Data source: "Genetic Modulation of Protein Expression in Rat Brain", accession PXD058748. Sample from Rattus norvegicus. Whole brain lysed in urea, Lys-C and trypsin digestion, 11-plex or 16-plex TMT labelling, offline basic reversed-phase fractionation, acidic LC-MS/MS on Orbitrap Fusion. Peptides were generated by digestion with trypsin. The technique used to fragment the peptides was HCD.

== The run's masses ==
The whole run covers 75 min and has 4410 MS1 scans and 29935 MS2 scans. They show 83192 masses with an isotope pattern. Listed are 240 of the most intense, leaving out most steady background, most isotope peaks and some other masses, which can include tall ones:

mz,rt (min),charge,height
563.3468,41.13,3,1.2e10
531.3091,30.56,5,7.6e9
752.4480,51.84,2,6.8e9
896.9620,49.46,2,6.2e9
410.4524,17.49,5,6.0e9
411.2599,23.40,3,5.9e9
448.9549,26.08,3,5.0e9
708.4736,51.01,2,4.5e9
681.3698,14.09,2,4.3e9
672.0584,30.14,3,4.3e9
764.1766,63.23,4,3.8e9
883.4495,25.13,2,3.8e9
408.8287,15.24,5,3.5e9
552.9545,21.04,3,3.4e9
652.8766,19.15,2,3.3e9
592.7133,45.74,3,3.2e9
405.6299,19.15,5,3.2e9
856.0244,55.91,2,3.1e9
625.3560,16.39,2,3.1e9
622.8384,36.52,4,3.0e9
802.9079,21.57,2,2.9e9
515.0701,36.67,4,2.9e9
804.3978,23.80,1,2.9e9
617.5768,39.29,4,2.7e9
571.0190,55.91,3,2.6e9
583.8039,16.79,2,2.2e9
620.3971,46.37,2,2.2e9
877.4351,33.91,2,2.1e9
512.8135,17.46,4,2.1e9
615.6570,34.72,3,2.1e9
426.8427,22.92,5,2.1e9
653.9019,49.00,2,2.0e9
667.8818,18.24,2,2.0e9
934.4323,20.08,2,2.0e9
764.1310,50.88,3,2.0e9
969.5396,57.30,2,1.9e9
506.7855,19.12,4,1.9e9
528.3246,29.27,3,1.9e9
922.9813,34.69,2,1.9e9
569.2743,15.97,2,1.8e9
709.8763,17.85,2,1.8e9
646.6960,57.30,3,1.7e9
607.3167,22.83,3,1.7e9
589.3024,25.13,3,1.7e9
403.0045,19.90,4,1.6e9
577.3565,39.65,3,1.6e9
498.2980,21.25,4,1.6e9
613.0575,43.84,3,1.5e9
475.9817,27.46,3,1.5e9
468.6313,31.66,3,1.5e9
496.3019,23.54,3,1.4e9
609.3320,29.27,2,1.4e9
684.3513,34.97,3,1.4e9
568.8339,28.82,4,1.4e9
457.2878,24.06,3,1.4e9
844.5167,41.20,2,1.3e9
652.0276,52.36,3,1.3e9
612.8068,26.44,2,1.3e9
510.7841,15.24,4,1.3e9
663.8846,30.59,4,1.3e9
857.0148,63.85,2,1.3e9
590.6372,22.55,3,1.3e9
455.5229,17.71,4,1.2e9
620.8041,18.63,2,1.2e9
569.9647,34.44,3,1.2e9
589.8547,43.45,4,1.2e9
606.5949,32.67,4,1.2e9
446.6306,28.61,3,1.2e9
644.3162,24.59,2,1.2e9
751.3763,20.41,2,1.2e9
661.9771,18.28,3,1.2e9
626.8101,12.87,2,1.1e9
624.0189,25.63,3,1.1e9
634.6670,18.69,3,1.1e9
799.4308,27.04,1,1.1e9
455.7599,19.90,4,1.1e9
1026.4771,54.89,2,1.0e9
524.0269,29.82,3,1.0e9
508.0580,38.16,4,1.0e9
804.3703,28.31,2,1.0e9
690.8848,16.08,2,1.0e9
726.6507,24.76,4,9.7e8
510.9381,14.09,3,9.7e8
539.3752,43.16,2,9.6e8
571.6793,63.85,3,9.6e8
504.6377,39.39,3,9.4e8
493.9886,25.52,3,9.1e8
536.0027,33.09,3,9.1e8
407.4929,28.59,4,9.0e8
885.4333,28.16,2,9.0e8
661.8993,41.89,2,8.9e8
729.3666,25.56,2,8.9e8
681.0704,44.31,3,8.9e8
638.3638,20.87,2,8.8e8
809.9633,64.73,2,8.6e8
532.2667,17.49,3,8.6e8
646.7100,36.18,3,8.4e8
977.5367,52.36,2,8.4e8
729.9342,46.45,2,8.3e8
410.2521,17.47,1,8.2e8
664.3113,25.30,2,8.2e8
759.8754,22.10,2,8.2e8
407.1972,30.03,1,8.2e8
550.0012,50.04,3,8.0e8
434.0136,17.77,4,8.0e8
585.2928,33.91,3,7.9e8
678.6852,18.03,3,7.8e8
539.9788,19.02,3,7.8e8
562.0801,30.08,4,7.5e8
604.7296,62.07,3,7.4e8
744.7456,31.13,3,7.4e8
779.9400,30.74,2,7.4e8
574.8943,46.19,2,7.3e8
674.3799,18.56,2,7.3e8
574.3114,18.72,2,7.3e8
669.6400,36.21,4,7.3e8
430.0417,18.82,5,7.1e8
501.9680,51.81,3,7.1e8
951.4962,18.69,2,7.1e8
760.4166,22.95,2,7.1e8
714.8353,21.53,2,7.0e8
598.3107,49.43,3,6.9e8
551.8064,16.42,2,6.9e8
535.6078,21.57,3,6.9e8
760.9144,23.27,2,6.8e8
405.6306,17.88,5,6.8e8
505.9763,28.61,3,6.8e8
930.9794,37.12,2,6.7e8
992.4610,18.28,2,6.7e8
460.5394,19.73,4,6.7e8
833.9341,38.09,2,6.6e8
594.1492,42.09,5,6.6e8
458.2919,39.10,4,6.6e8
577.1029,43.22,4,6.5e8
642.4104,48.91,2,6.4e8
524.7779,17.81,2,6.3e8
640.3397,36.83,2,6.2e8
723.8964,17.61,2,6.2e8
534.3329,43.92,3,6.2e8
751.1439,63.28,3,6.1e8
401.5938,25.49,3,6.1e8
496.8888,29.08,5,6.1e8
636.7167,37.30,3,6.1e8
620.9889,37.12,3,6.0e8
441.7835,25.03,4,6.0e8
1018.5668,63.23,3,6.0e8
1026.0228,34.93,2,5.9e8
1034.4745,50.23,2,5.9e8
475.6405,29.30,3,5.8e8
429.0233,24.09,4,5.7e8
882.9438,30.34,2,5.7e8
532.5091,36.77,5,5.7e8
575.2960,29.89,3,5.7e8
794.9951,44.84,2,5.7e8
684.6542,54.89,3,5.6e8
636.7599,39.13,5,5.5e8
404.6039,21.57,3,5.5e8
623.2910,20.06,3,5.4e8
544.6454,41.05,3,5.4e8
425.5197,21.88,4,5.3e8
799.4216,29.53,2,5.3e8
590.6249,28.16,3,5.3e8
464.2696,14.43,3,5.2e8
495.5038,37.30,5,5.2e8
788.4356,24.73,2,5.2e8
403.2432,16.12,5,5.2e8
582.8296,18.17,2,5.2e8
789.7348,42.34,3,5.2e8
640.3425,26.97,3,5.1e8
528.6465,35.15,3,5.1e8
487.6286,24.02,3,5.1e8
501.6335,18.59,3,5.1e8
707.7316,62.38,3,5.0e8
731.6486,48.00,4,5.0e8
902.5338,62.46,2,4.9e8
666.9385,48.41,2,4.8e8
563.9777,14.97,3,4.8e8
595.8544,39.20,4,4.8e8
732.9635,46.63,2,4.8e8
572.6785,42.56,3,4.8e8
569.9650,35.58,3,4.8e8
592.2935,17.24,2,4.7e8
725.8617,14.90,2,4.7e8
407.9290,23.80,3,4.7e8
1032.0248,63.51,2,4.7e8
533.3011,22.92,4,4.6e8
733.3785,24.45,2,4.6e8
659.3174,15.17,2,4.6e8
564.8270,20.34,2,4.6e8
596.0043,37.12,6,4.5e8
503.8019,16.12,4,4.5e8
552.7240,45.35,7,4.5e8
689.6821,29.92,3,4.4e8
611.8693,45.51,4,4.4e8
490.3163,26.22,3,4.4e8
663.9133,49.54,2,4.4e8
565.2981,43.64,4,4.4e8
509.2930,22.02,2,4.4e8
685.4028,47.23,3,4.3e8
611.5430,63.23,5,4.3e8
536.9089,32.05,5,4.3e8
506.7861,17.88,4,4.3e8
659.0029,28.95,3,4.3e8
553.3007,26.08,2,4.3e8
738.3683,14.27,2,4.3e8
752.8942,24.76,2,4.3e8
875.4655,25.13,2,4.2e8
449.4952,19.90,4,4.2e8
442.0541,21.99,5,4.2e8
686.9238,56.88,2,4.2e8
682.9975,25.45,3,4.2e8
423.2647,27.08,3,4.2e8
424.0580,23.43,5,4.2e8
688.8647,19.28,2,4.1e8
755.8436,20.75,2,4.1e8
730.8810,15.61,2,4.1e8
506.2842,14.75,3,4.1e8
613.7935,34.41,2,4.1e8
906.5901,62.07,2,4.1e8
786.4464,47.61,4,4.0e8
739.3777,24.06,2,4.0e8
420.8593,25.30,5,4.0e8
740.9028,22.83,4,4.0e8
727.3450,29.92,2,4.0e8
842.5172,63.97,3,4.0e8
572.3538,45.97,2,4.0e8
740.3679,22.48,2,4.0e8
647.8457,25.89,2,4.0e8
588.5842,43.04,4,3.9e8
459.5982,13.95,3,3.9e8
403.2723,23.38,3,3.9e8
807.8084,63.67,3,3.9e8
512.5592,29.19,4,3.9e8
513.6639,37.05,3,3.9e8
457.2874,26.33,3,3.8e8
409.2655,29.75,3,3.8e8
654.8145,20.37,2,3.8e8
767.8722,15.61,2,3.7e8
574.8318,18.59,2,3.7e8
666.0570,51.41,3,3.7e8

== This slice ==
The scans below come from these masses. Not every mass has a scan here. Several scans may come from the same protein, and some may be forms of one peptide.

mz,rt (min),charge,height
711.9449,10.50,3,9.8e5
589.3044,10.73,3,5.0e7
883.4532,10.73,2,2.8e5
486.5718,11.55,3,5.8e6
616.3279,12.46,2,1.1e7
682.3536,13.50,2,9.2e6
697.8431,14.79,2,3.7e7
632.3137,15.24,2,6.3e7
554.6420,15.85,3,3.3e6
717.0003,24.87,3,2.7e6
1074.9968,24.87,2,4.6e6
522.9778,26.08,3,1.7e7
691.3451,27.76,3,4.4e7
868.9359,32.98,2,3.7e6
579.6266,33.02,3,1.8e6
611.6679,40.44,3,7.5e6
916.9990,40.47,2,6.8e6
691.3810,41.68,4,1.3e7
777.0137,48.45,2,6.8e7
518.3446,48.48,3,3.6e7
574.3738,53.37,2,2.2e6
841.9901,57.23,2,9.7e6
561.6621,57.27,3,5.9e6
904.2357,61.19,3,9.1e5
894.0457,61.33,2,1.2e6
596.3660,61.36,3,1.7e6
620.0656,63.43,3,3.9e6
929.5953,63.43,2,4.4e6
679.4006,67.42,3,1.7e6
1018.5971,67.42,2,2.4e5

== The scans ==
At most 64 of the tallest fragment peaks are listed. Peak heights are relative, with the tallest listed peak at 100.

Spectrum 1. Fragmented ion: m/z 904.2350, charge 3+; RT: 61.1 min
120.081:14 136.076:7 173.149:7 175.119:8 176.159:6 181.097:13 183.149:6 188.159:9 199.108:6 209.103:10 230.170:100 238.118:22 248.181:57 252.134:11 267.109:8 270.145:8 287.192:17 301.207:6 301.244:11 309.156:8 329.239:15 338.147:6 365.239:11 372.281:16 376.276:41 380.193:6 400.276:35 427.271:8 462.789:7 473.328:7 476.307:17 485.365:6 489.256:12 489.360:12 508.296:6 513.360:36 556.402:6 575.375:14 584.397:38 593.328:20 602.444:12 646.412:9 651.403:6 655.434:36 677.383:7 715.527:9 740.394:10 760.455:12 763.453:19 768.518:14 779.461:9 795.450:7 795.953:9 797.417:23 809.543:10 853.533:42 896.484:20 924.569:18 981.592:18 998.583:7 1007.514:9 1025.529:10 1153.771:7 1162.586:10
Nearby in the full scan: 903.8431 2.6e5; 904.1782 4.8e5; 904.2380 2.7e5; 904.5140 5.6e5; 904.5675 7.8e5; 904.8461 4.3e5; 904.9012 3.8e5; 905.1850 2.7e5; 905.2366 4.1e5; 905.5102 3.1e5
Rank 1: [TMT6plex]-VFVANPNK[TMT6plex]TQPILDILLK[TMT6plex]
Certainty: secure, 99%
Protein: Calcium binding protein 39 (Cab39, A0A0G2JZH0)
Assignments:
376.276  y1+
489.360  y2+
602.444  y3+
715.527  y4+
1153.771  y8+
329.239  b1+
476.307  b2+
575.375  b3+
646.412  b4+
760.455  b5+
779.461  b10++
998.583  b14++
301.244  a1+
120.081  immonium F
230.170  cleaved tag

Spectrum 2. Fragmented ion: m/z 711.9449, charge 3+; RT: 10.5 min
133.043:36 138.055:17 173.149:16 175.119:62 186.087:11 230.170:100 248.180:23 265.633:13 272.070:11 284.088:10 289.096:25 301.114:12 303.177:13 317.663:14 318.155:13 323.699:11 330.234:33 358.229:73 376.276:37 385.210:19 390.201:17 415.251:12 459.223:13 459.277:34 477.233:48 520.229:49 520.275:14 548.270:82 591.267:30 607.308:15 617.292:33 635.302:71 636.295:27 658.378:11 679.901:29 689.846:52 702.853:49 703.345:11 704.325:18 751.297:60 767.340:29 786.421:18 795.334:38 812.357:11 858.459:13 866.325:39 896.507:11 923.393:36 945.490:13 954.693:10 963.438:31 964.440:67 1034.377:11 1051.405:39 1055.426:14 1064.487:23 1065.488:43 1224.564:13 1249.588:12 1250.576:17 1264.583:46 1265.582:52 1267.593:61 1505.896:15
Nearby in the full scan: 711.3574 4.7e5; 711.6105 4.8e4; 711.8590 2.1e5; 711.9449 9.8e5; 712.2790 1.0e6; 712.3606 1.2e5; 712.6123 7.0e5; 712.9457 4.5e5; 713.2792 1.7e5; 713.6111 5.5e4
Rank 1: [TMT6plex]-C[Carbamidomethyl]SASC[Carbamidomethyl]QC[Carbamidomethyl]GQDC[Carbamidomethyl]AGC[Carbamidomethyl]QR
Certainty: secure, 99%
Protein: Poly(ADP-ribose) glycohydrolase (Parg, Q9QYM2)
Assignments:
175.119  y1+
303.177  y2+
520.229  y4+
591.267  y5+
751.297  y6+
866.325  y7+
1051.405  y9+
390.201  b1+
477.233  b2+
548.270  b3+
635.302  b4+
795.334  b5+
923.393  b6+
1034.377  y9-NH3+
459.223  b2-H2O+
617.292  b4-H2O+
520.275  a3+
607.308  a4+
767.340  a5+
289.096  int(C[Carbamidomethyl]AG)
301.114  int(GQD)
133.043  immonium C(cam)
230.170  cleaved tag

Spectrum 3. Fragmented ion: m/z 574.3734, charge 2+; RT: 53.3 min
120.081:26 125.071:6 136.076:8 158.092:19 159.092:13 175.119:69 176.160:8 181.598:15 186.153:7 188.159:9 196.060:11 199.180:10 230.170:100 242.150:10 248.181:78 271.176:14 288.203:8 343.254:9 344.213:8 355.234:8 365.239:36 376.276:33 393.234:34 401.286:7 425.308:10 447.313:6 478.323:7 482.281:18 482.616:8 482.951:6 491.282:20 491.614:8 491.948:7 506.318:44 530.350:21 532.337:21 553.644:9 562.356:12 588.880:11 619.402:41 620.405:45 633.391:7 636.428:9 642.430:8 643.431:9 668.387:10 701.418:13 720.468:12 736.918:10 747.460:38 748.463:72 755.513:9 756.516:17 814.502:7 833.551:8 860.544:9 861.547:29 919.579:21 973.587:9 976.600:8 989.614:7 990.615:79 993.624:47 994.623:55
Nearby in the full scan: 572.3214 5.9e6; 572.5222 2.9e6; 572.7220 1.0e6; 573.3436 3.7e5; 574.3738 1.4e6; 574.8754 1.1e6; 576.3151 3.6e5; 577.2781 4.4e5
Rank 1: [TMT6plex]-YLLQLLR
Certainty: secure, 99%
Protein: Kinase non-catalytic C-lobe domain-containing protein 1 (Kndc1, D4A8Q2)
Assignments:
175.119  y1+
288.203  y2+
401.286  y3+
642.430  y5+
755.513  y6+
393.234  b1+
506.318  b2+
619.402  b3+
747.460  b4+
860.544  b5+
158.092  y1-NH3+
271.176  y2-NH3+
365.239  a1+
478.323  a2+
355.234  int(LLQ)
136.076  immonium Y
230.170  cleaved tag

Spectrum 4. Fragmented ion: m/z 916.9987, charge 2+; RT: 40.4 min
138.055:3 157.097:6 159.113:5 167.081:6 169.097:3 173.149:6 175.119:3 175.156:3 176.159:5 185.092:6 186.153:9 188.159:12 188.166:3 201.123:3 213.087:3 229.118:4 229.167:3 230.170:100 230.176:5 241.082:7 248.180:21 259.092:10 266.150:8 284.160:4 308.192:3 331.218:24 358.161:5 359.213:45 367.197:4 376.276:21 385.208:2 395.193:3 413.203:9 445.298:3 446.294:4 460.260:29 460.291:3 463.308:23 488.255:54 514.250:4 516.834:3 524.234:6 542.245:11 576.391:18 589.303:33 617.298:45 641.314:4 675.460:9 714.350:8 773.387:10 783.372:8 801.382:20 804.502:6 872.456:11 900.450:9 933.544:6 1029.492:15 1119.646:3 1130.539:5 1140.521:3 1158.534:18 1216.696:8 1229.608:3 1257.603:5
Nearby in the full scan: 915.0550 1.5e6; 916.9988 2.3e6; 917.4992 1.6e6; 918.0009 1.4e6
Rank 1: [TMT6plex]-EEEPSVEEVLSK[TMT6plex]
Certainty: secure, 99%
Protein: a variant or close relative of Beta-adducin (Add2, Q05764)
Assignments:
376.276  y1+
463.308  y2+
576.391  y3+
675.460  y4+
804.502  y5+
933.544  y6+
1119.646  y8+
1216.696  y9+
359.213  b1+
488.255  b2+
617.298  b3+
714.350  b4+
801.382  b5+
900.450  b6+
1029.492  b7+
1158.534  b8+
1257.603  b9+
445.298  y2-H2O+
783.372  b5-H2O+
1140.521  b8-H2O+
331.218  a1+
460.260  a2+
589.303  a3+
773.387  a5+
872.456  a6+
1130.539  a8+
1229.608  a9+
157.097  int(PS-CO)
167.081  int(PS-H2O)
185.092  int(PS)
201.123  int(LS)
229.118  int(VE)
241.082  int(EE-H2O)
259.092  int(EE)
266.150  int(PSV-H2O)
284.160  int(PSV)
358.161  int(VEE)
413.203  int(EPSV)
542.245  int(PSVEE)
641.314  int(PSVEEV)
230.170  cleaved tag

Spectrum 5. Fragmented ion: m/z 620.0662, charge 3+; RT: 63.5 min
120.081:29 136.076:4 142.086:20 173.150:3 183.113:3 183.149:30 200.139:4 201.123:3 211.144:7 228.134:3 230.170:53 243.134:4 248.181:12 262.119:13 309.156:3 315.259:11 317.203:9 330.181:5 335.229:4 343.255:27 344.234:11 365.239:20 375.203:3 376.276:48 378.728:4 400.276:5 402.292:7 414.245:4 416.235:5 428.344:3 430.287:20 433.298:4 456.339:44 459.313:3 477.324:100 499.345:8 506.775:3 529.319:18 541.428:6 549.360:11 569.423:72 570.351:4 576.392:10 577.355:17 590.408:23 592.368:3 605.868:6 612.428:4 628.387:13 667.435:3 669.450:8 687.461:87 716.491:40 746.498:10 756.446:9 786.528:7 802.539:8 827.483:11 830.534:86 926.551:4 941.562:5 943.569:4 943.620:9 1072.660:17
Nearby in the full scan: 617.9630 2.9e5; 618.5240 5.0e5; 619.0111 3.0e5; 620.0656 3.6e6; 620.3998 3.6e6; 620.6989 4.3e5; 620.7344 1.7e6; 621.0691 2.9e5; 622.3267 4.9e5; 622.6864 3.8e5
Rank 1: [TMT6plex]-ILIFNIEVPITK[TMT6plex]
Certainty: secure, 99%
Protein: HBS1-like protein (Hbs1l, Q6AXM7)
Assignments:
376.276  y1+
477.324  y2+
590.408  y3+
687.461  y4+
344.234  y4++
786.528  y5+
343.255  b1+
456.339  b2+
569.423  b3+
716.491  b4+
830.534  b5+
943.620  b6+
1072.660  b7+
459.313  y2-H2O+
669.450  y4-H2O+
335.229  y4-H2O++
315.259  a1+
428.344  a2+
541.428  a3+
802.539  a5+
183.149  int(PI-CO)
200.139  int(NI-CO)
211.144  int(PI)
228.134  int(NI)
243.134  int(IE)
262.119  int(FN)
375.203  int(IFN)
120.081  immonium F
230.170  cleaved tag

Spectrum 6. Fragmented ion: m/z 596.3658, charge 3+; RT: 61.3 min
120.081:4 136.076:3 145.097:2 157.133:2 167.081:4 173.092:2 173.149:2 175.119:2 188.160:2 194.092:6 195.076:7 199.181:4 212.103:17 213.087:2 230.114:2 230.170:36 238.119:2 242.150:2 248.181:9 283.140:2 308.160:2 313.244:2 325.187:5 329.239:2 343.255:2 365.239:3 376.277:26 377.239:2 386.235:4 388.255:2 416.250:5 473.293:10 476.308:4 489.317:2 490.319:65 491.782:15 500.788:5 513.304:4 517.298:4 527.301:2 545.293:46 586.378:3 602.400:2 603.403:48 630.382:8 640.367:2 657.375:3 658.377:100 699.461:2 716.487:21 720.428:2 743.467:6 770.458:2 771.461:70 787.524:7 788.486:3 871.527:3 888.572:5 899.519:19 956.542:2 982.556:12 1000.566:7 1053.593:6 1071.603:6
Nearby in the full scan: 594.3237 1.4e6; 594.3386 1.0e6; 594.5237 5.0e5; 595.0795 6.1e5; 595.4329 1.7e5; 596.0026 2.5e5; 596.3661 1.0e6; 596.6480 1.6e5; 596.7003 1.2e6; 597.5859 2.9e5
Rank 1: [TMT6plex]-WELIQTALLNK[TMT6plex]
Certainty: secure, 99%
Protein: Poly(ADP-ribose) glycohydrolase (Parg, Q9QYM2)
Assignments:
376.277  y1+
490.319  y2+
603.403  y3+
716.487  y4+
787.524  y5+
888.572  y6+
416.250  b1+
545.293  b2+
658.377  b3+
771.461  b4+
899.519  b5+
1000.566  b6+
1071.603  b7+
473.293  y2-NH3+
586.378  y3-NH3+
699.461  y4-NH3+
640.367  b3-H2O+
982.556  b6-H2O+
1053.593  b7-H2O+
388.255  a1+
517.298  a2+
630.382  a3+
743.467  a4+
871.527  a5+
145.097  int(TA-CO)
173.092  int(TA)
212.103  int(QT-H2O)
230.114  int(QT)
242.150  int(IQ)
230.170  cleaved tag

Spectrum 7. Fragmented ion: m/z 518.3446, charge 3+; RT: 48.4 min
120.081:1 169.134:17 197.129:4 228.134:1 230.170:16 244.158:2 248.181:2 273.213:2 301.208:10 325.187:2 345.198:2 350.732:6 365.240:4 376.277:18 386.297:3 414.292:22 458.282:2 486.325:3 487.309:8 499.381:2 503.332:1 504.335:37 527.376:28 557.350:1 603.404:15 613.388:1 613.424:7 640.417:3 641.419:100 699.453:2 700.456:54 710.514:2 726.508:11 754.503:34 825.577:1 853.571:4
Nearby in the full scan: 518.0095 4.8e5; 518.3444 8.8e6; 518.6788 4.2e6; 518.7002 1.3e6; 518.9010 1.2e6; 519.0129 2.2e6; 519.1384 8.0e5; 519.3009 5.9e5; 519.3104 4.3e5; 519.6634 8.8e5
Rank 1: [TMT6plex]-ALLNLVPVQK[TMT6plex]
Certainty: secure, 99%
Protein: Band 3 anion transport protein (Slc4a1, P23562)
Assignments:
376.277  y1+
504.335  y2+
603.404  y3+
700.456  y4+
350.732  y4++
301.208  b1+
414.292  b2+
527.376  b3+
641.419  b4+
754.503  b5+
853.571  b6+
486.325  y2-H2O+
487.309  y2-NH3+
244.158  y2-NH3++
273.213  a1+
386.297  a2+
499.381  a3+
613.424  a4+
726.508  a5+
825.577  a6+
169.134  int(VP-CO)
197.129  int(VP)
228.134  int(LN)
325.187  int(PVQ)
230.170  cleaved tag

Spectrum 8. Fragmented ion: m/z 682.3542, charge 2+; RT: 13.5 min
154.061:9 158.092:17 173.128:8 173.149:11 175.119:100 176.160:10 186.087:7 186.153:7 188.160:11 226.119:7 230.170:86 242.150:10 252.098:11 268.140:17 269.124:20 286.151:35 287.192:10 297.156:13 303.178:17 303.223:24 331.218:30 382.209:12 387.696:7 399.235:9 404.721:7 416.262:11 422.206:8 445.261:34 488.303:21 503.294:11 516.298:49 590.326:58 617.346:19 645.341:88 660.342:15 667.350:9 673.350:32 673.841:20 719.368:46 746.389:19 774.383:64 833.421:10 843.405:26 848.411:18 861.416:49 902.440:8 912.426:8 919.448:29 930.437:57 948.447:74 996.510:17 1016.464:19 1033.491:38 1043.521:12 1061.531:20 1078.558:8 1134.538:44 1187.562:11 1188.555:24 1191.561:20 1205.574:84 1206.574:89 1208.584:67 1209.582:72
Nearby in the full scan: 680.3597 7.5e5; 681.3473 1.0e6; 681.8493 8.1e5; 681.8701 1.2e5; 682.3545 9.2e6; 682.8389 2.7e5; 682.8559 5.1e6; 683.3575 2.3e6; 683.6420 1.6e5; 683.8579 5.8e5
Rank 1: [TMT6plex]-TNAEESSLQR
Certainty: secure, 99%
Protein: DCN1-like protein 3 (Dcun1d3, Q4V8B2)
Assignments:
175.119  y1+
303.178  y2+
416.262  y3+
503.294  y4+
590.326  y5+
719.368  y6+
848.411  y7+
919.448  y8+
1033.491  y9+
331.218  b1+
445.261  b2+
516.298  b3+
645.341  b4+
774.383  b5+
861.416  b6+
948.447  b7+
1061.531  b8+
158.092  y1-NH3+
286.151  y2-NH3+
399.235  y3-NH3+
1016.464  y9-NH3+
843.405  b6-H2O+
930.437  b7-H2O+
1043.521  b8-H2O+
303.223  a1+
488.303  a3+
617.346  a4+
746.389  a5+
833.421  a6+
673.350  prec-H2O++
673.841  prec-NH3++
186.087  int(NA)
242.150  int(LQ)
230.170  cleaved tag

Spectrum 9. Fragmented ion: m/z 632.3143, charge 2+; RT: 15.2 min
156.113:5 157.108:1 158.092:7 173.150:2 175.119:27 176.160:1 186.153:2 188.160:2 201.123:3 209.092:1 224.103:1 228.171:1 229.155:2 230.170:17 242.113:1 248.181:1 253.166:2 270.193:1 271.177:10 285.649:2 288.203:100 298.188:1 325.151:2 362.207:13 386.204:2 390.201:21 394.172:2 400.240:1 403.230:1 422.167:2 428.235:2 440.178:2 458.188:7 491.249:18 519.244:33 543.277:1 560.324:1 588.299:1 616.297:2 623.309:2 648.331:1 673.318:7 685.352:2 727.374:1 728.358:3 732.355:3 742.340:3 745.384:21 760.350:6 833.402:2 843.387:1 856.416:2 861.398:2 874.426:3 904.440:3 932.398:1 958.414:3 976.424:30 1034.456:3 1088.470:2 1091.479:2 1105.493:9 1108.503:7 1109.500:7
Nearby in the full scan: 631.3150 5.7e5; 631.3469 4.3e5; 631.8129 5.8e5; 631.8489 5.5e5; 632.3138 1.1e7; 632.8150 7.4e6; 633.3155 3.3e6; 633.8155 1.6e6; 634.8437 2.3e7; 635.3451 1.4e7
Rank 1: [TMT6plex]-C[Carbamidomethyl]EPGSTDLR
Certainty: secure, 99%
Protein: SH3-containing GRB2-like protein 3-interacting protein 1 (Sgip1, P0DJJ3)
Assignments:
175.119  y1+
288.203  y2+
403.230  y3+
648.331  y6+
745.384  y7+
874.426  y8+
390.201  b1+
519.244  b2+
616.297  b3+
673.318  b4+
760.350  b5+
861.398  b6+
976.424  b7+
157.108  y1-H2O+
158.092  y1-NH3+
270.193  y2-H2O+
271.177  y2-NH3+
386.204  y3-NH3+
727.374  y7-H2O+
728.358  y7-NH3+
856.416  y8-H2O+
742.340  b5-H2O+
843.387  b6-H2O+
958.414  b7-H2O+
362.207  a1+
491.249  a2+
588.299  a3+
732.355  a5+
833.402  a6+
623.309  prec-H2O++
224.103  int(PGS-H2O)
242.113  int(PGS)
458.188  int(PGSTD)
230.170  cleaved tag

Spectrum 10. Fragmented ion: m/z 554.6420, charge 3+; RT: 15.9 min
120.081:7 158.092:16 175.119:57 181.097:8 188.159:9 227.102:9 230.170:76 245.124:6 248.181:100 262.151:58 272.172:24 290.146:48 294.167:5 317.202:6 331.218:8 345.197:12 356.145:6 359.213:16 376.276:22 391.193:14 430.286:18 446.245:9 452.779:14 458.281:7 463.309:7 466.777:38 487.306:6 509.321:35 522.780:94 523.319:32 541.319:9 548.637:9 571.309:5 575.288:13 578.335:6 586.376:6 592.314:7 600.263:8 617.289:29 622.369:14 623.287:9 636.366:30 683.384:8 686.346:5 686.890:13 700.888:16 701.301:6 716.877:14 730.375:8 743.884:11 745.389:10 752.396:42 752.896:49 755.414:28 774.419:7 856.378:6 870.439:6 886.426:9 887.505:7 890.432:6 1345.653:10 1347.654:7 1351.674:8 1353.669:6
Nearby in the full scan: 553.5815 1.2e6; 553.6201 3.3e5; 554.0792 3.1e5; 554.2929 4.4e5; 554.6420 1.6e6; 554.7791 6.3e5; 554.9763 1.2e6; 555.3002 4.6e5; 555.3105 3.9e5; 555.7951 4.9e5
Rank 1: [TMT6plex]-SEEK[TMT6plex]IPEESR
Certainty: secure, 99%
Protein: Kinase non-catalytic C-lobe domain-containing protein 1 (Kndc1, D4A8Q2)
Assignments:
175.119  y1+
262.151  y2+
391.193  y3+
617.289  y5+
730.375  y6+
317.202  b1+
446.245  b2+
575.288  b3+
466.777  b4++
523.319  b5++
636.366  b7++
700.888  b8++
158.092  y1-NH3+
245.124  y2-NH3+
600.263  y5-NH3+
548.637  prec-H2O+++
356.145  int(PEE)
230.170  cleaved tag

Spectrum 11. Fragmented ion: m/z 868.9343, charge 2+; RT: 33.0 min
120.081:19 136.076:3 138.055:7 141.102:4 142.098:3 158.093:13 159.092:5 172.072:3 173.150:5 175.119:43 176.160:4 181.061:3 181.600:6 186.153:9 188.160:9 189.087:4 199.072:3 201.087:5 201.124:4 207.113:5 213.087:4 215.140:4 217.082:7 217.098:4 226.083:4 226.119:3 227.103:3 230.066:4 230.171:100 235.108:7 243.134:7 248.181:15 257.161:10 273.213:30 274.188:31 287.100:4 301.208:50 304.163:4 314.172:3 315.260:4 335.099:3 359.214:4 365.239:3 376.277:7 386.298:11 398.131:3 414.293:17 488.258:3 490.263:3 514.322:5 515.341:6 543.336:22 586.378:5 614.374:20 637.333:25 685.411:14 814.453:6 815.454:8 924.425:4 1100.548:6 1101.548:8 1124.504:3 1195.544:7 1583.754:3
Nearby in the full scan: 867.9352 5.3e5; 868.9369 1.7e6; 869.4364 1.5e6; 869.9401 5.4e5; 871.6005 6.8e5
Rank 1: [TMT6plex]-AIEAAENGDFSEVR
Certainty: secure, 99%
Protein: Selenoprotein O (Selenoo, B2GVA1)
Assignments:
175.119  y1+
274.188  y2+
490.263  y4+
637.333  y5+
301.208  b1+
414.293  b2+
543.336  b3+
614.374  b4+
685.411  b5+
814.453  b6+
1100.548  b9+
158.093  y1-NH3+
257.161  y2-NH3+
273.213  a1+
386.298  a2+
515.341  a3+
586.378  a4+
172.072  int(NG)
189.087  int(SE-CO)
199.072  int(SE-H2O)
201.087  int(EA)
207.113  int(FS-CO)
215.140  int(IE-CO)
217.082  int(SE)
217.098  int(FS-H2O)
235.108  int(FS)
243.134  int(IE)
287.100  int(NGD)
314.172  int(IEA)
120.081  immonium F
230.171  cleaved tag
1101.548  b9+ M+1

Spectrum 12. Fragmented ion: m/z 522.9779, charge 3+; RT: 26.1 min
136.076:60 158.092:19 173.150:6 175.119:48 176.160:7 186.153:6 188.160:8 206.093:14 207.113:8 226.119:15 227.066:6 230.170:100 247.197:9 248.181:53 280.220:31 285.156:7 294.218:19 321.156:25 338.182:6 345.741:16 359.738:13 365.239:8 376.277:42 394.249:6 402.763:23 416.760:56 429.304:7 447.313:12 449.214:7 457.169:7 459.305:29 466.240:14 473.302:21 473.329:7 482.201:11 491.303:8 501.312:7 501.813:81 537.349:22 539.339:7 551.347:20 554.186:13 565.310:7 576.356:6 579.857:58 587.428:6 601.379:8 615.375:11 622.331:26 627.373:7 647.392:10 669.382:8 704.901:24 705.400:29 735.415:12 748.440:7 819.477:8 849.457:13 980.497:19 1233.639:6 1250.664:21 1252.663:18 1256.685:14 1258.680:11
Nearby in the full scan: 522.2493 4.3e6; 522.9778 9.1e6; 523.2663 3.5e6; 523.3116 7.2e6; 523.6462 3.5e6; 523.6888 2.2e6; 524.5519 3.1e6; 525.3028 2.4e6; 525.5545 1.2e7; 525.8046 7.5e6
Rank 1: [TMT6plex]-K[TMT6plex]MNLGVGAYR
Certainty: secure, 99%
Protein: Aspartate aminotransferase, mitochondrial (Got2, P00507)
Assignments:
175.119  y1+
338.182  y2+
466.240  y4+
565.310  y5+
622.331  y6+
735.415  y7+
849.457  y8+
980.497  y9+
587.428  b1+
294.218  b1++
359.738  b2++
416.760  b3++
473.302  b4++
501.813  b5++
551.347  b6++
579.857  b7++
615.375  b8++
158.092  y1-NH3+
321.156  y2-NH3+
449.214  y4-NH3+
285.156  int(NLG)
136.076  immonium Y
230.170  cleaved tag

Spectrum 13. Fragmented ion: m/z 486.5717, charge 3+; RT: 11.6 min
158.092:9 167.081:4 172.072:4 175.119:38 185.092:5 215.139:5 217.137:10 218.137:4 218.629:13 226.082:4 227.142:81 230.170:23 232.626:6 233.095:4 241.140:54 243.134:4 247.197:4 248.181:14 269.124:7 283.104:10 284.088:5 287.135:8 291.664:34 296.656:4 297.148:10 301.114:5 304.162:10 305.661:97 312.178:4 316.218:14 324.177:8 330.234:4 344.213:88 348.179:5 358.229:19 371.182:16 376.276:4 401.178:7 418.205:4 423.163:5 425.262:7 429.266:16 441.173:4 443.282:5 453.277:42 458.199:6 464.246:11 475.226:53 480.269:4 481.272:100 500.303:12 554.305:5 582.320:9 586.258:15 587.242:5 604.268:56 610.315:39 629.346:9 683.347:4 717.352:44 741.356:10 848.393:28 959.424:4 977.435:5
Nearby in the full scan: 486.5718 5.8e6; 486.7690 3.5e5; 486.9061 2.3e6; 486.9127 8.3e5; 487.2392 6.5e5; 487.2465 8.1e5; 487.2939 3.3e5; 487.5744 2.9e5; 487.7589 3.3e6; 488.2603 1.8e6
Rank 1: [TMT6plex]-NHEMLEGNER
Certainty: secure, 99%
Protein: Glutamate receptor 2 (Gria2, P19491)
Assignments:
175.119  y1+
304.162  y2+
418.205  y3+
475.226  y4+
604.268  y5+
717.352  y6+
848.393  y7+
977.435  y8+
344.213  b1+
481.272  b2+
241.140  b2++
610.315  b3+
305.661  b3++
741.356  b4+
371.182  b4++
158.092  y1-NH3+
287.135  y2-NH3+
401.178  y3-NH3+
458.199  y4-NH3+
586.258  y5-H2O+
587.242  y5-NH3+
959.424  y8-H2O+
464.246  b2-NH3+
232.626  b2-NH3++
296.656  b3-H2O++
297.148  b3-NH3++
316.218  a1+
453.277  a2+
582.320  a3+
172.072  int(GN)
215.139  int(LE-CO)
243.134  int(LE)
283.104  int(EGN-H2O)
301.114  int(EGN)
230.170  cleaved tag
Another precursor seems to contribute: [TMT6plex]-QAAEM[Oxidation]EELHR (3+), giving y2+ 312.178, y3+ 425.262, b2+ 429.266, b3+ 500.303, y4+ 554.305, b4+ 629.346, y5+ 683.347

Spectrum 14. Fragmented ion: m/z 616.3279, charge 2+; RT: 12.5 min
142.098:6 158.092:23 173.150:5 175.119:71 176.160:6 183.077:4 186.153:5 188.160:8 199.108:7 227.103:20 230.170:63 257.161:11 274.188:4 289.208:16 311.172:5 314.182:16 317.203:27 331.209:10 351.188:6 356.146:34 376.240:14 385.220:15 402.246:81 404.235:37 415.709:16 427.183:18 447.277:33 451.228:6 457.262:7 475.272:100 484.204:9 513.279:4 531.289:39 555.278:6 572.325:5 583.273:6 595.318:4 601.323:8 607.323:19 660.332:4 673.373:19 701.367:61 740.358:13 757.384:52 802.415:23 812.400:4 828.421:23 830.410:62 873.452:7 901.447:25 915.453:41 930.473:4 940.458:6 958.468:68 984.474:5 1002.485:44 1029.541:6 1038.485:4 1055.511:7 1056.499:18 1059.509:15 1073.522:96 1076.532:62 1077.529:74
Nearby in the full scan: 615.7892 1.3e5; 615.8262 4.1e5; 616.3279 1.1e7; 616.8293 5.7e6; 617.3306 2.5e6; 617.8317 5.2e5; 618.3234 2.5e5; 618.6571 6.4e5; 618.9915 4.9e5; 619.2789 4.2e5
Rank 1: [TMT6plex]-SSAPEEAGVR
Certainty: secure, 99%
Protein: C2CD2-like (C2cd2l, F7EUW3)
Assignments:
175.119  y1+
274.188  y2+
331.209  y3+
402.246  y4+
531.289  y5+
660.332  y6+
757.384  y7+
828.421  y8+
915.453  y9+
317.203  b1+
404.235  b2+
475.272  b3+
572.325  b4+
701.367  b5+
830.410  b6+
901.447  b7+
958.468  b8+
158.092  y1-NH3+
257.161  y2-NH3+
314.182  y3-NH3+
385.220  y4-NH3+
513.279  y5-H2O+
740.358  y7-NH3+
457.262  b3-H2O+
812.400  b6-H2O+
940.458  b8-H2O+
289.208  a1+
376.240  a2+
447.277  a3+
673.373  a5+
802.415  a6+
873.452  a7+
930.473  a8+
607.323  prec-H2O++
199.108  int(PE-CO)
227.103  int(PE)
356.146  int(PEE)
427.183  int(APEE)
484.204  int(PEEAG)
583.273  int(PEEAGV)
230.170  cleaved tag

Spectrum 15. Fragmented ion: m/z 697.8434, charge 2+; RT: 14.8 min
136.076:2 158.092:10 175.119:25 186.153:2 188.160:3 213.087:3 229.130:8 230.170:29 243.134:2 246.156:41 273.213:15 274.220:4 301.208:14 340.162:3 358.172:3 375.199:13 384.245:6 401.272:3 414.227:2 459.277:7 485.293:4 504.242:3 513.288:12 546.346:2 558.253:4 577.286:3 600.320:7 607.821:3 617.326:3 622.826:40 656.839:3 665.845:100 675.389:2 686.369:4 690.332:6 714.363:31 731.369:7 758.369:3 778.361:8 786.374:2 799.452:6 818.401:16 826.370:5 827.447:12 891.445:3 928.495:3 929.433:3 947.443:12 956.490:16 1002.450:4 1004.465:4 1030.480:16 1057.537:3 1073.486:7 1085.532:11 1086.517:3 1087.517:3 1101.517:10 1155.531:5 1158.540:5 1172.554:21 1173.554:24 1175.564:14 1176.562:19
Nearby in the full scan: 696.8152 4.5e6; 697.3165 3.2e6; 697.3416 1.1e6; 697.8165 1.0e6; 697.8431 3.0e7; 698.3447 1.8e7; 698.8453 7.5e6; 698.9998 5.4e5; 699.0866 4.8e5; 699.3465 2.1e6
Rank 1: [TMT6plex]-AM[Oxidation]ESNLEEAR
Certainty: secure, 99%
Protein: Homer protein homolog 3 (Homer3, Q9Z2X5)
Assignments:
175.119  y1+
246.156  y2+
375.199  y3+
504.242  y4+
617.326  y5+
731.369  y6+
818.401  y7+
947.443  y8+
301.208  b1+
577.286  b3+
778.361  b5+
891.445  b6+
158.092  y1-NH3+
229.130  y2-NH3+
358.172  y3-NH3+
929.433  y8-H2O+
1030.480  y9-CH4SO+
384.245  b2-CH4SO+
513.288  b3-CH4SO+
600.320  b4-CH4SO+
714.363  b5-CH4SO+
827.447  b6-CH4SO+
956.490  b7-CH4SO+
1085.532  b8-CH4SO+
273.213  a1+
665.845  prec-CH4SO++
230.170  cleaved tag

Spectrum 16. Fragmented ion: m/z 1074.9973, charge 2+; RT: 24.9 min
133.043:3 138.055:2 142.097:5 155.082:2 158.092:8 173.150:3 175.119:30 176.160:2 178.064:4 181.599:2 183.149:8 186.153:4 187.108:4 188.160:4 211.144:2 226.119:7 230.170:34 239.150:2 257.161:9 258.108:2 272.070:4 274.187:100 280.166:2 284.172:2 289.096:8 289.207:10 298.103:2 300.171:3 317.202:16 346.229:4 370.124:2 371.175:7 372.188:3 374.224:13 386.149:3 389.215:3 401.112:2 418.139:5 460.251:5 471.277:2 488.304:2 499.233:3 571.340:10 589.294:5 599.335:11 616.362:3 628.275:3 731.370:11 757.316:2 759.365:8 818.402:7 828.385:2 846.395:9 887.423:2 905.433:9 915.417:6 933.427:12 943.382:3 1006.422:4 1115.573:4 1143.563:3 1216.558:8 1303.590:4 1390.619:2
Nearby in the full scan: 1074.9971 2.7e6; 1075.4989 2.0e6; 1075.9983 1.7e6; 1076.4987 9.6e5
Rank 1: [TMT6plex]-SGPQC[Carbamidomethyl]SSPIC[Carbamidomethyl]QEEADVR
Certainty: secure, 99%
Protein: Palmdelphin (Palmd, Q4KM62)
Assignments:
175.119  y1+
274.187  y2+
389.215  y3+
460.251  y4+
589.294  y5+
1006.422  y8+
1216.558  y10+
1390.619  y12+
317.202  b1+
374.224  b2+
471.277  b3+
599.335  b4+
759.365  b5+
846.395  b6+
933.427  b7+
1143.563  b9+
1303.590  b10+
158.092  y1-NH3+
257.161  y2-NH3+
372.188  y3-NH3+
828.385  b6-H2O+
915.417  b7-H2O+
289.207  a1+
346.229  a2+
571.340  a4+
731.370  a5+
818.402  a6+
905.433  a7+
1115.573  a9+
155.082  int(GP)
183.149  int(PI-CO)
211.144  int(PI)
226.119  int(PQ)
258.108  int(QE)
289.096  int(QC[Carbamidomethyl])
371.175  int(PIC[Carbamidomethyl])
386.149  int(PQC[Carbamidomethyl])
418.139  int(C[Carbamidomethyl]QE)
499.233  int(PIC[Carbamidomethyl]Q)
628.275  int(PIC[Carbamidomethyl]QE)
757.316  int(PIC[Carbamidomethyl]QEE)
133.043  immonium C(cam)
230.170  cleaved tag

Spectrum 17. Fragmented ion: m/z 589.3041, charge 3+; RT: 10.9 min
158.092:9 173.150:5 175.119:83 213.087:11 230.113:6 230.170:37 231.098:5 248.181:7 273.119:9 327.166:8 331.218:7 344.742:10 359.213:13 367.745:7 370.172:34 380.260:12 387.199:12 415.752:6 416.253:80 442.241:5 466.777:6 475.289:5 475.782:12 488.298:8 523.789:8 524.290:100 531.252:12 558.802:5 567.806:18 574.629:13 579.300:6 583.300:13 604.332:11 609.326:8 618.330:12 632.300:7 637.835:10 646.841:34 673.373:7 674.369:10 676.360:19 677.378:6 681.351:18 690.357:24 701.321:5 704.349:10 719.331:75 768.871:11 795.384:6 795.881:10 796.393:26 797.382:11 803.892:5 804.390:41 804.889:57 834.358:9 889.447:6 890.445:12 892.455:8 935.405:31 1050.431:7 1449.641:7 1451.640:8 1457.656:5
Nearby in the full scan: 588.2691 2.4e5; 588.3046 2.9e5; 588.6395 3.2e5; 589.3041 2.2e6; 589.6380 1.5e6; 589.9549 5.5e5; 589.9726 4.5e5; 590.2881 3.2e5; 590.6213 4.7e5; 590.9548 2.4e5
Rank 1: [TMT6plex]-EK[TMT6plex]DTDSTGSPDR
Certainty: secure, 99%
Protein: SH3-containing GRB2-like protein 3-interacting protein 1 (Sgip1, P0DJJ3)
Assignments:
175.119  y1+
387.199  y3+
531.252  y5+
632.300  y6+
719.331  y7+
834.358  y8+
935.405  y9+
1050.431  y10+
704.349  y11++
359.213  b1+
416.253  b3++
466.777  b4++
524.290  b5++
567.806  b6++
618.330  b7++
646.841  b8++
690.357  b9++
796.393  b11++
158.092  y1-NH3+
273.119  y2-NH3+
370.172  y3-NH3+
701.321  y7-H2O+
558.802  b6-H2O++
609.326  b7-H2O++
637.835  b8-H2O++
681.351  b9-H2O++
331.218  a1+
583.300  prec-H2O+++
213.087  int(PD)
230.170  cleaved tag

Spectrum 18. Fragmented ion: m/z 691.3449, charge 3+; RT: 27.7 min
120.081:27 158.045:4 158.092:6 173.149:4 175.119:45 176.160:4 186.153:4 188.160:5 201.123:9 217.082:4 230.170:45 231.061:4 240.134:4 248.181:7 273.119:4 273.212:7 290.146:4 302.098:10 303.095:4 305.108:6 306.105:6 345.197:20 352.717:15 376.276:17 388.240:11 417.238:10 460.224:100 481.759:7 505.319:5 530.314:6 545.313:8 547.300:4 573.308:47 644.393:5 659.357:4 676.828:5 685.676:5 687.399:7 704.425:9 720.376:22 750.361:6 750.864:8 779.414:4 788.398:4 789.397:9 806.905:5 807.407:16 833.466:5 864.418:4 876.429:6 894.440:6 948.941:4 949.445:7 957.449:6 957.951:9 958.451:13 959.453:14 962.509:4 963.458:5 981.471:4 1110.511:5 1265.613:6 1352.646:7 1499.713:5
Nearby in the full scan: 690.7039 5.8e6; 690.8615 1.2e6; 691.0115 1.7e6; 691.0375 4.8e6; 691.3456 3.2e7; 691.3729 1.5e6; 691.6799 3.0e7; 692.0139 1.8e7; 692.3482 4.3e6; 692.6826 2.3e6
Rank 1: [TMT6plex]-DDIFSSSEEEGK[TMT6plex]DR
Certainty: secure, 99%
Protein: Emerin (Emd, Q63190)
Assignments:
175.119  y1+
290.146  y2+
704.425  y4+
352.717  y4++
833.466  y5+
417.238  y5++
962.509  y6+
481.759  y6++
1265.613  y9+
1352.646  y10+
676.828  y10++
1499.713  y11+
750.361  y11++
806.905  y12++
864.418  y13++
345.197  b1+
460.224  b2+
573.308  b3+
720.376  b4+
807.407  b5+
894.440  b6+
981.471  b7+
1110.511  b8+
158.092  y1-NH3+
273.119  y2-NH3+
687.399  y4-NH3+
789.397  b5-H2O+
876.429  b6-H2O+
963.458  b7-H2O+
545.313  a3+
779.414  a5+
217.082  int(SE)
530.314  int(GK[TMT6plex]D)
659.357  int(EGK[TMT6plex]D)
120.081  immonium F
230.170  cleaved tag
750.864  y11++ M+1

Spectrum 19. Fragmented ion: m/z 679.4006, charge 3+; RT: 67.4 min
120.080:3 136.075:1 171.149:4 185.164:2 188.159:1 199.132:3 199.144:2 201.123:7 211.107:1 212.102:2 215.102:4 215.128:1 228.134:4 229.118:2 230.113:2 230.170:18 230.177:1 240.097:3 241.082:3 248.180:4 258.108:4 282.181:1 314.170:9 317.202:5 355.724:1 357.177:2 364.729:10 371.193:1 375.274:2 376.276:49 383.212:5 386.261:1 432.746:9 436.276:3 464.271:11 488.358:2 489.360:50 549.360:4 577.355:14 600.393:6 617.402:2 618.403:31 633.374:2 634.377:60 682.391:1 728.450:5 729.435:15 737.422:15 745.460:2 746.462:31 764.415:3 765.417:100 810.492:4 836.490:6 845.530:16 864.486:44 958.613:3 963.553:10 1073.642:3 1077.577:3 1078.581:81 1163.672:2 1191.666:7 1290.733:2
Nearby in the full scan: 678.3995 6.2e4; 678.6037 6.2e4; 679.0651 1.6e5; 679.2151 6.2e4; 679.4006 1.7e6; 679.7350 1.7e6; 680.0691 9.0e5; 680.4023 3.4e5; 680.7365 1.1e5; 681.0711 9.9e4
Rank 1: [TMT6plex]-SFLGMVVDIVQELK[TMT6plex]
Certainty: secure, 99%
Protein: Pyridoxal kinase (Pdxk, O35331)
Assignments:
376.276  y1+
489.360  y2+
618.403  y3+
746.462  y4+
845.530  y5+
958.613  y6+
1073.642  y7+
317.202  b1+
464.271  b2+
577.355  b3+
634.377  b4+
765.417  b5+
864.486  b6+
963.553  b7+
1078.581  b8+
1191.666  b9+
1290.733  b10+
600.393  y3-H2O+
728.450  y4-H2O+
729.435  y4-NH3+
364.729  y4-H2O++
436.276  a2+
549.360  a3+
737.422  a5+
836.490  a6+
1163.672  a9+
171.149  int(VV-CO)
199.144  int(VV)
201.123  int(DI-CO)
215.102  int(VD)
228.134  int(VQ)
229.118  int(DI)
230.113  int(QE-CO)
240.097  int(QE-H2O)
258.108  int(QE)
314.170  int(VVD)
357.177  int(VQE)
371.193  int(QEL)
120.080  immonium F
230.170  cleaved tag

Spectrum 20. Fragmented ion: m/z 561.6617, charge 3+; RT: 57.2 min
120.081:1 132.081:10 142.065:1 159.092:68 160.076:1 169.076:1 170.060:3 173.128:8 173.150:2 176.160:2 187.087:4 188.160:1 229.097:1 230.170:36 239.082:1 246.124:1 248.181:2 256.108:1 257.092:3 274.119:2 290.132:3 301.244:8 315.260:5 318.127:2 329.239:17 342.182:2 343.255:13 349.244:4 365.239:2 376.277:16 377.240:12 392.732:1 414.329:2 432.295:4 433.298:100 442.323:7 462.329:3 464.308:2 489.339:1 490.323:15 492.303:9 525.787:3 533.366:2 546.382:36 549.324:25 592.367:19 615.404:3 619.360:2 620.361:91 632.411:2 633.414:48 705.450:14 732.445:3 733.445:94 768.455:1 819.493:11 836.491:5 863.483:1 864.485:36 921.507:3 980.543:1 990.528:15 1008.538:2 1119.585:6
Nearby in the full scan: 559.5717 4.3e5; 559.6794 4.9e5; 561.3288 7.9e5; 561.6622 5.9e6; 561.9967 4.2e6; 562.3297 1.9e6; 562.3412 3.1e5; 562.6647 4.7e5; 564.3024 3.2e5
Rank 1: [TMT6plex]-VYGALMWSLGK[TMT6plex]
Certainty: secure, 99%
Protein: EH-domain containing 4 (Ehd4, Q8R3Z7) (or a close relative)
Assignments:
376.277  y1+
433.298  y2+
546.382  y3+
633.414  y4+
819.493  y5+
329.239  b1+
492.303  b2+
549.324  b3+
620.361  b4+
733.445  b5+
864.485  b6+
615.404  y4-H2O+
1119.585  b8-H2O+
301.244  a1+
464.308  a2+
592.367  a4+
705.450  a5+
836.491  a6+
246.124  int(WS-CO)
256.108  int(WS-H2O)
274.119  int(WS)
290.132  int(MW-CO)
318.127  int(MW)
159.092  immonium W
230.170  cleaved tag

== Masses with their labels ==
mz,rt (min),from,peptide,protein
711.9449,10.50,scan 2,[TMT6plex]-C[Carbamidomethyl]SASC[Carbamidomethyl]QC[Carbamidomethyl]GQDC[Carbamidomethyl]AGC[Carbamidomethyl]QR,Parg
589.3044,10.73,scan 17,[TMT6plex]-EK[TMT6plex]DTDSTGSPDR,Sgip1
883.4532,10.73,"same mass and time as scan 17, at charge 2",[TMT6plex]-EK[TMT6plex]DTDSTGSPDR,Sgip1
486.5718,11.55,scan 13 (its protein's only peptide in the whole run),[TMT6plex]-NHEMLEGNER,Gria2 (rests on one peptide)
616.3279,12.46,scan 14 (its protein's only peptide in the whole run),[TMT6plex]-SSAPEEAGVR,C2cd2l (rests on one peptide)
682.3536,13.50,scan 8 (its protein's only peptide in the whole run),[TMT6plex]-TNAEESSLQR,Dcun1d3 (rests on one peptide)
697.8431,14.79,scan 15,[TMT6plex]-AM[Oxidation]ESNLEEAR,Homer3
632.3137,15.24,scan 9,[TMT6plex]-C[Carbamidomethyl]EPGSTDLR,Sgip1
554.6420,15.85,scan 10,[TMT6plex]-SEEK[TMT6plex]IPEESR,Kndc1
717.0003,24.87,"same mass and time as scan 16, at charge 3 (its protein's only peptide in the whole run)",[TMT6plex]-SGPQC[Carbamidomethyl]SSPIC[Carbamidomethyl]QEEADVR,Palmd (rests on one peptide)
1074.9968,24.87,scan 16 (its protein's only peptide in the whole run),[TMT6plex]-SGPQC[Carbamidomethyl]SSPIC[Carbamidomethyl]QEEADVR,Palmd (rests on one peptide)
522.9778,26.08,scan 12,[TMT6plex]-K[TMT6plex]MNLGVGAYR,Got2
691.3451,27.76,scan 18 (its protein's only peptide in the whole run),[TMT6plex]-DDIFSSSEEEGK[TMT6plex]DR,Emd (rests on one peptide)
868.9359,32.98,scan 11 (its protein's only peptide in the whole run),[TMT6plex]-AIEAAENGDFSEVR,Selenoo (rests on one peptide)
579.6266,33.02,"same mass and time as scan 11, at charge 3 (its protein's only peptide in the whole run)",[TMT6plex]-AIEAAENGDFSEVR,Selenoo (rests on one peptide)
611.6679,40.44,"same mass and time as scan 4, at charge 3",[TMT6plex]-EEEPSVEEVLSK[TMT6plex],a variant or close relative of Add2
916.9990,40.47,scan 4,[TMT6plex]-EEEPSVEEVLSK[TMT6plex],a variant or close relative of Add2
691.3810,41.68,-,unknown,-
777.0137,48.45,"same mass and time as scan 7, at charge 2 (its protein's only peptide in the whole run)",[TMT6plex]-ALLNLVPVQK[TMT6plex],Slc4a1 (rests on one peptide)
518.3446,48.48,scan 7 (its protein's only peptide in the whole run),[TMT6plex]-ALLNLVPVQK[TMT6plex],Slc4a1 (rests on one peptide)
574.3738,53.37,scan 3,[TMT6plex]-YLLQLLR,Kndc1
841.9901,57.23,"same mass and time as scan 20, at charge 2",[TMT6plex]-VYGALMWSLGK[TMT6plex],Ehd4 (or a close relative)
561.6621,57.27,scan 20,[TMT6plex]-VYGALMWSLGK[TMT6plex],Ehd4 (or a close relative)
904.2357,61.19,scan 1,[TMT6plex]-VFVANPNK[TMT6plex]TQPILDILLK[TMT6plex],Cab39
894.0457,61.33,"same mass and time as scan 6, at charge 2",[TMT6plex]-WELIQTALLNK[TMT6plex],Parg
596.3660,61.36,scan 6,[TMT6plex]-WELIQTALLNK[TMT6plex],Parg
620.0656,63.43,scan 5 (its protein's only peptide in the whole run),[TMT6plex]-ILIFNIEVPITK[TMT6plex],Hbs1l (rests on one peptide)
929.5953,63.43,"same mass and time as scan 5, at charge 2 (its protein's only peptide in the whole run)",[TMT6plex]-ILIFNIEVPITK[TMT6plex],Hbs1l (rests on one peptide)
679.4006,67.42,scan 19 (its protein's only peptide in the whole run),[TMT6plex]-SFLGMVVDIVQELK[TMT6plex],Pdxk (rests on one peptide)
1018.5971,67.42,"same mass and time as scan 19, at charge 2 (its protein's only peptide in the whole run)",[TMT6plex]-SFLGMVVDIVQELK[TMT6plex],Pdxk (rests on one peptide)

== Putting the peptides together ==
- Scans 2 and 6: 2 peptides of Poly(ADP-ribose) glycohydrolase (Parg, Q9QYM2). These scans cover residues 232-247 and 532-542 of its 972 residues.
- Scans 3 and 10: 2 peptides of Kinase non-catalytic C-lobe domain-containing protein 1 (Kndc1, D4A8Q2). These scans cover residues 436-445 and 1526-1532 of its 1742 residues.
- Scans 9 and 17: 2 peptides of SH3-containing GRB2-like protein 3-interacting protein 1 (Sgip1, P0DJJ3). These scans cover residues 19-30 and 695-703 of its 827 residues.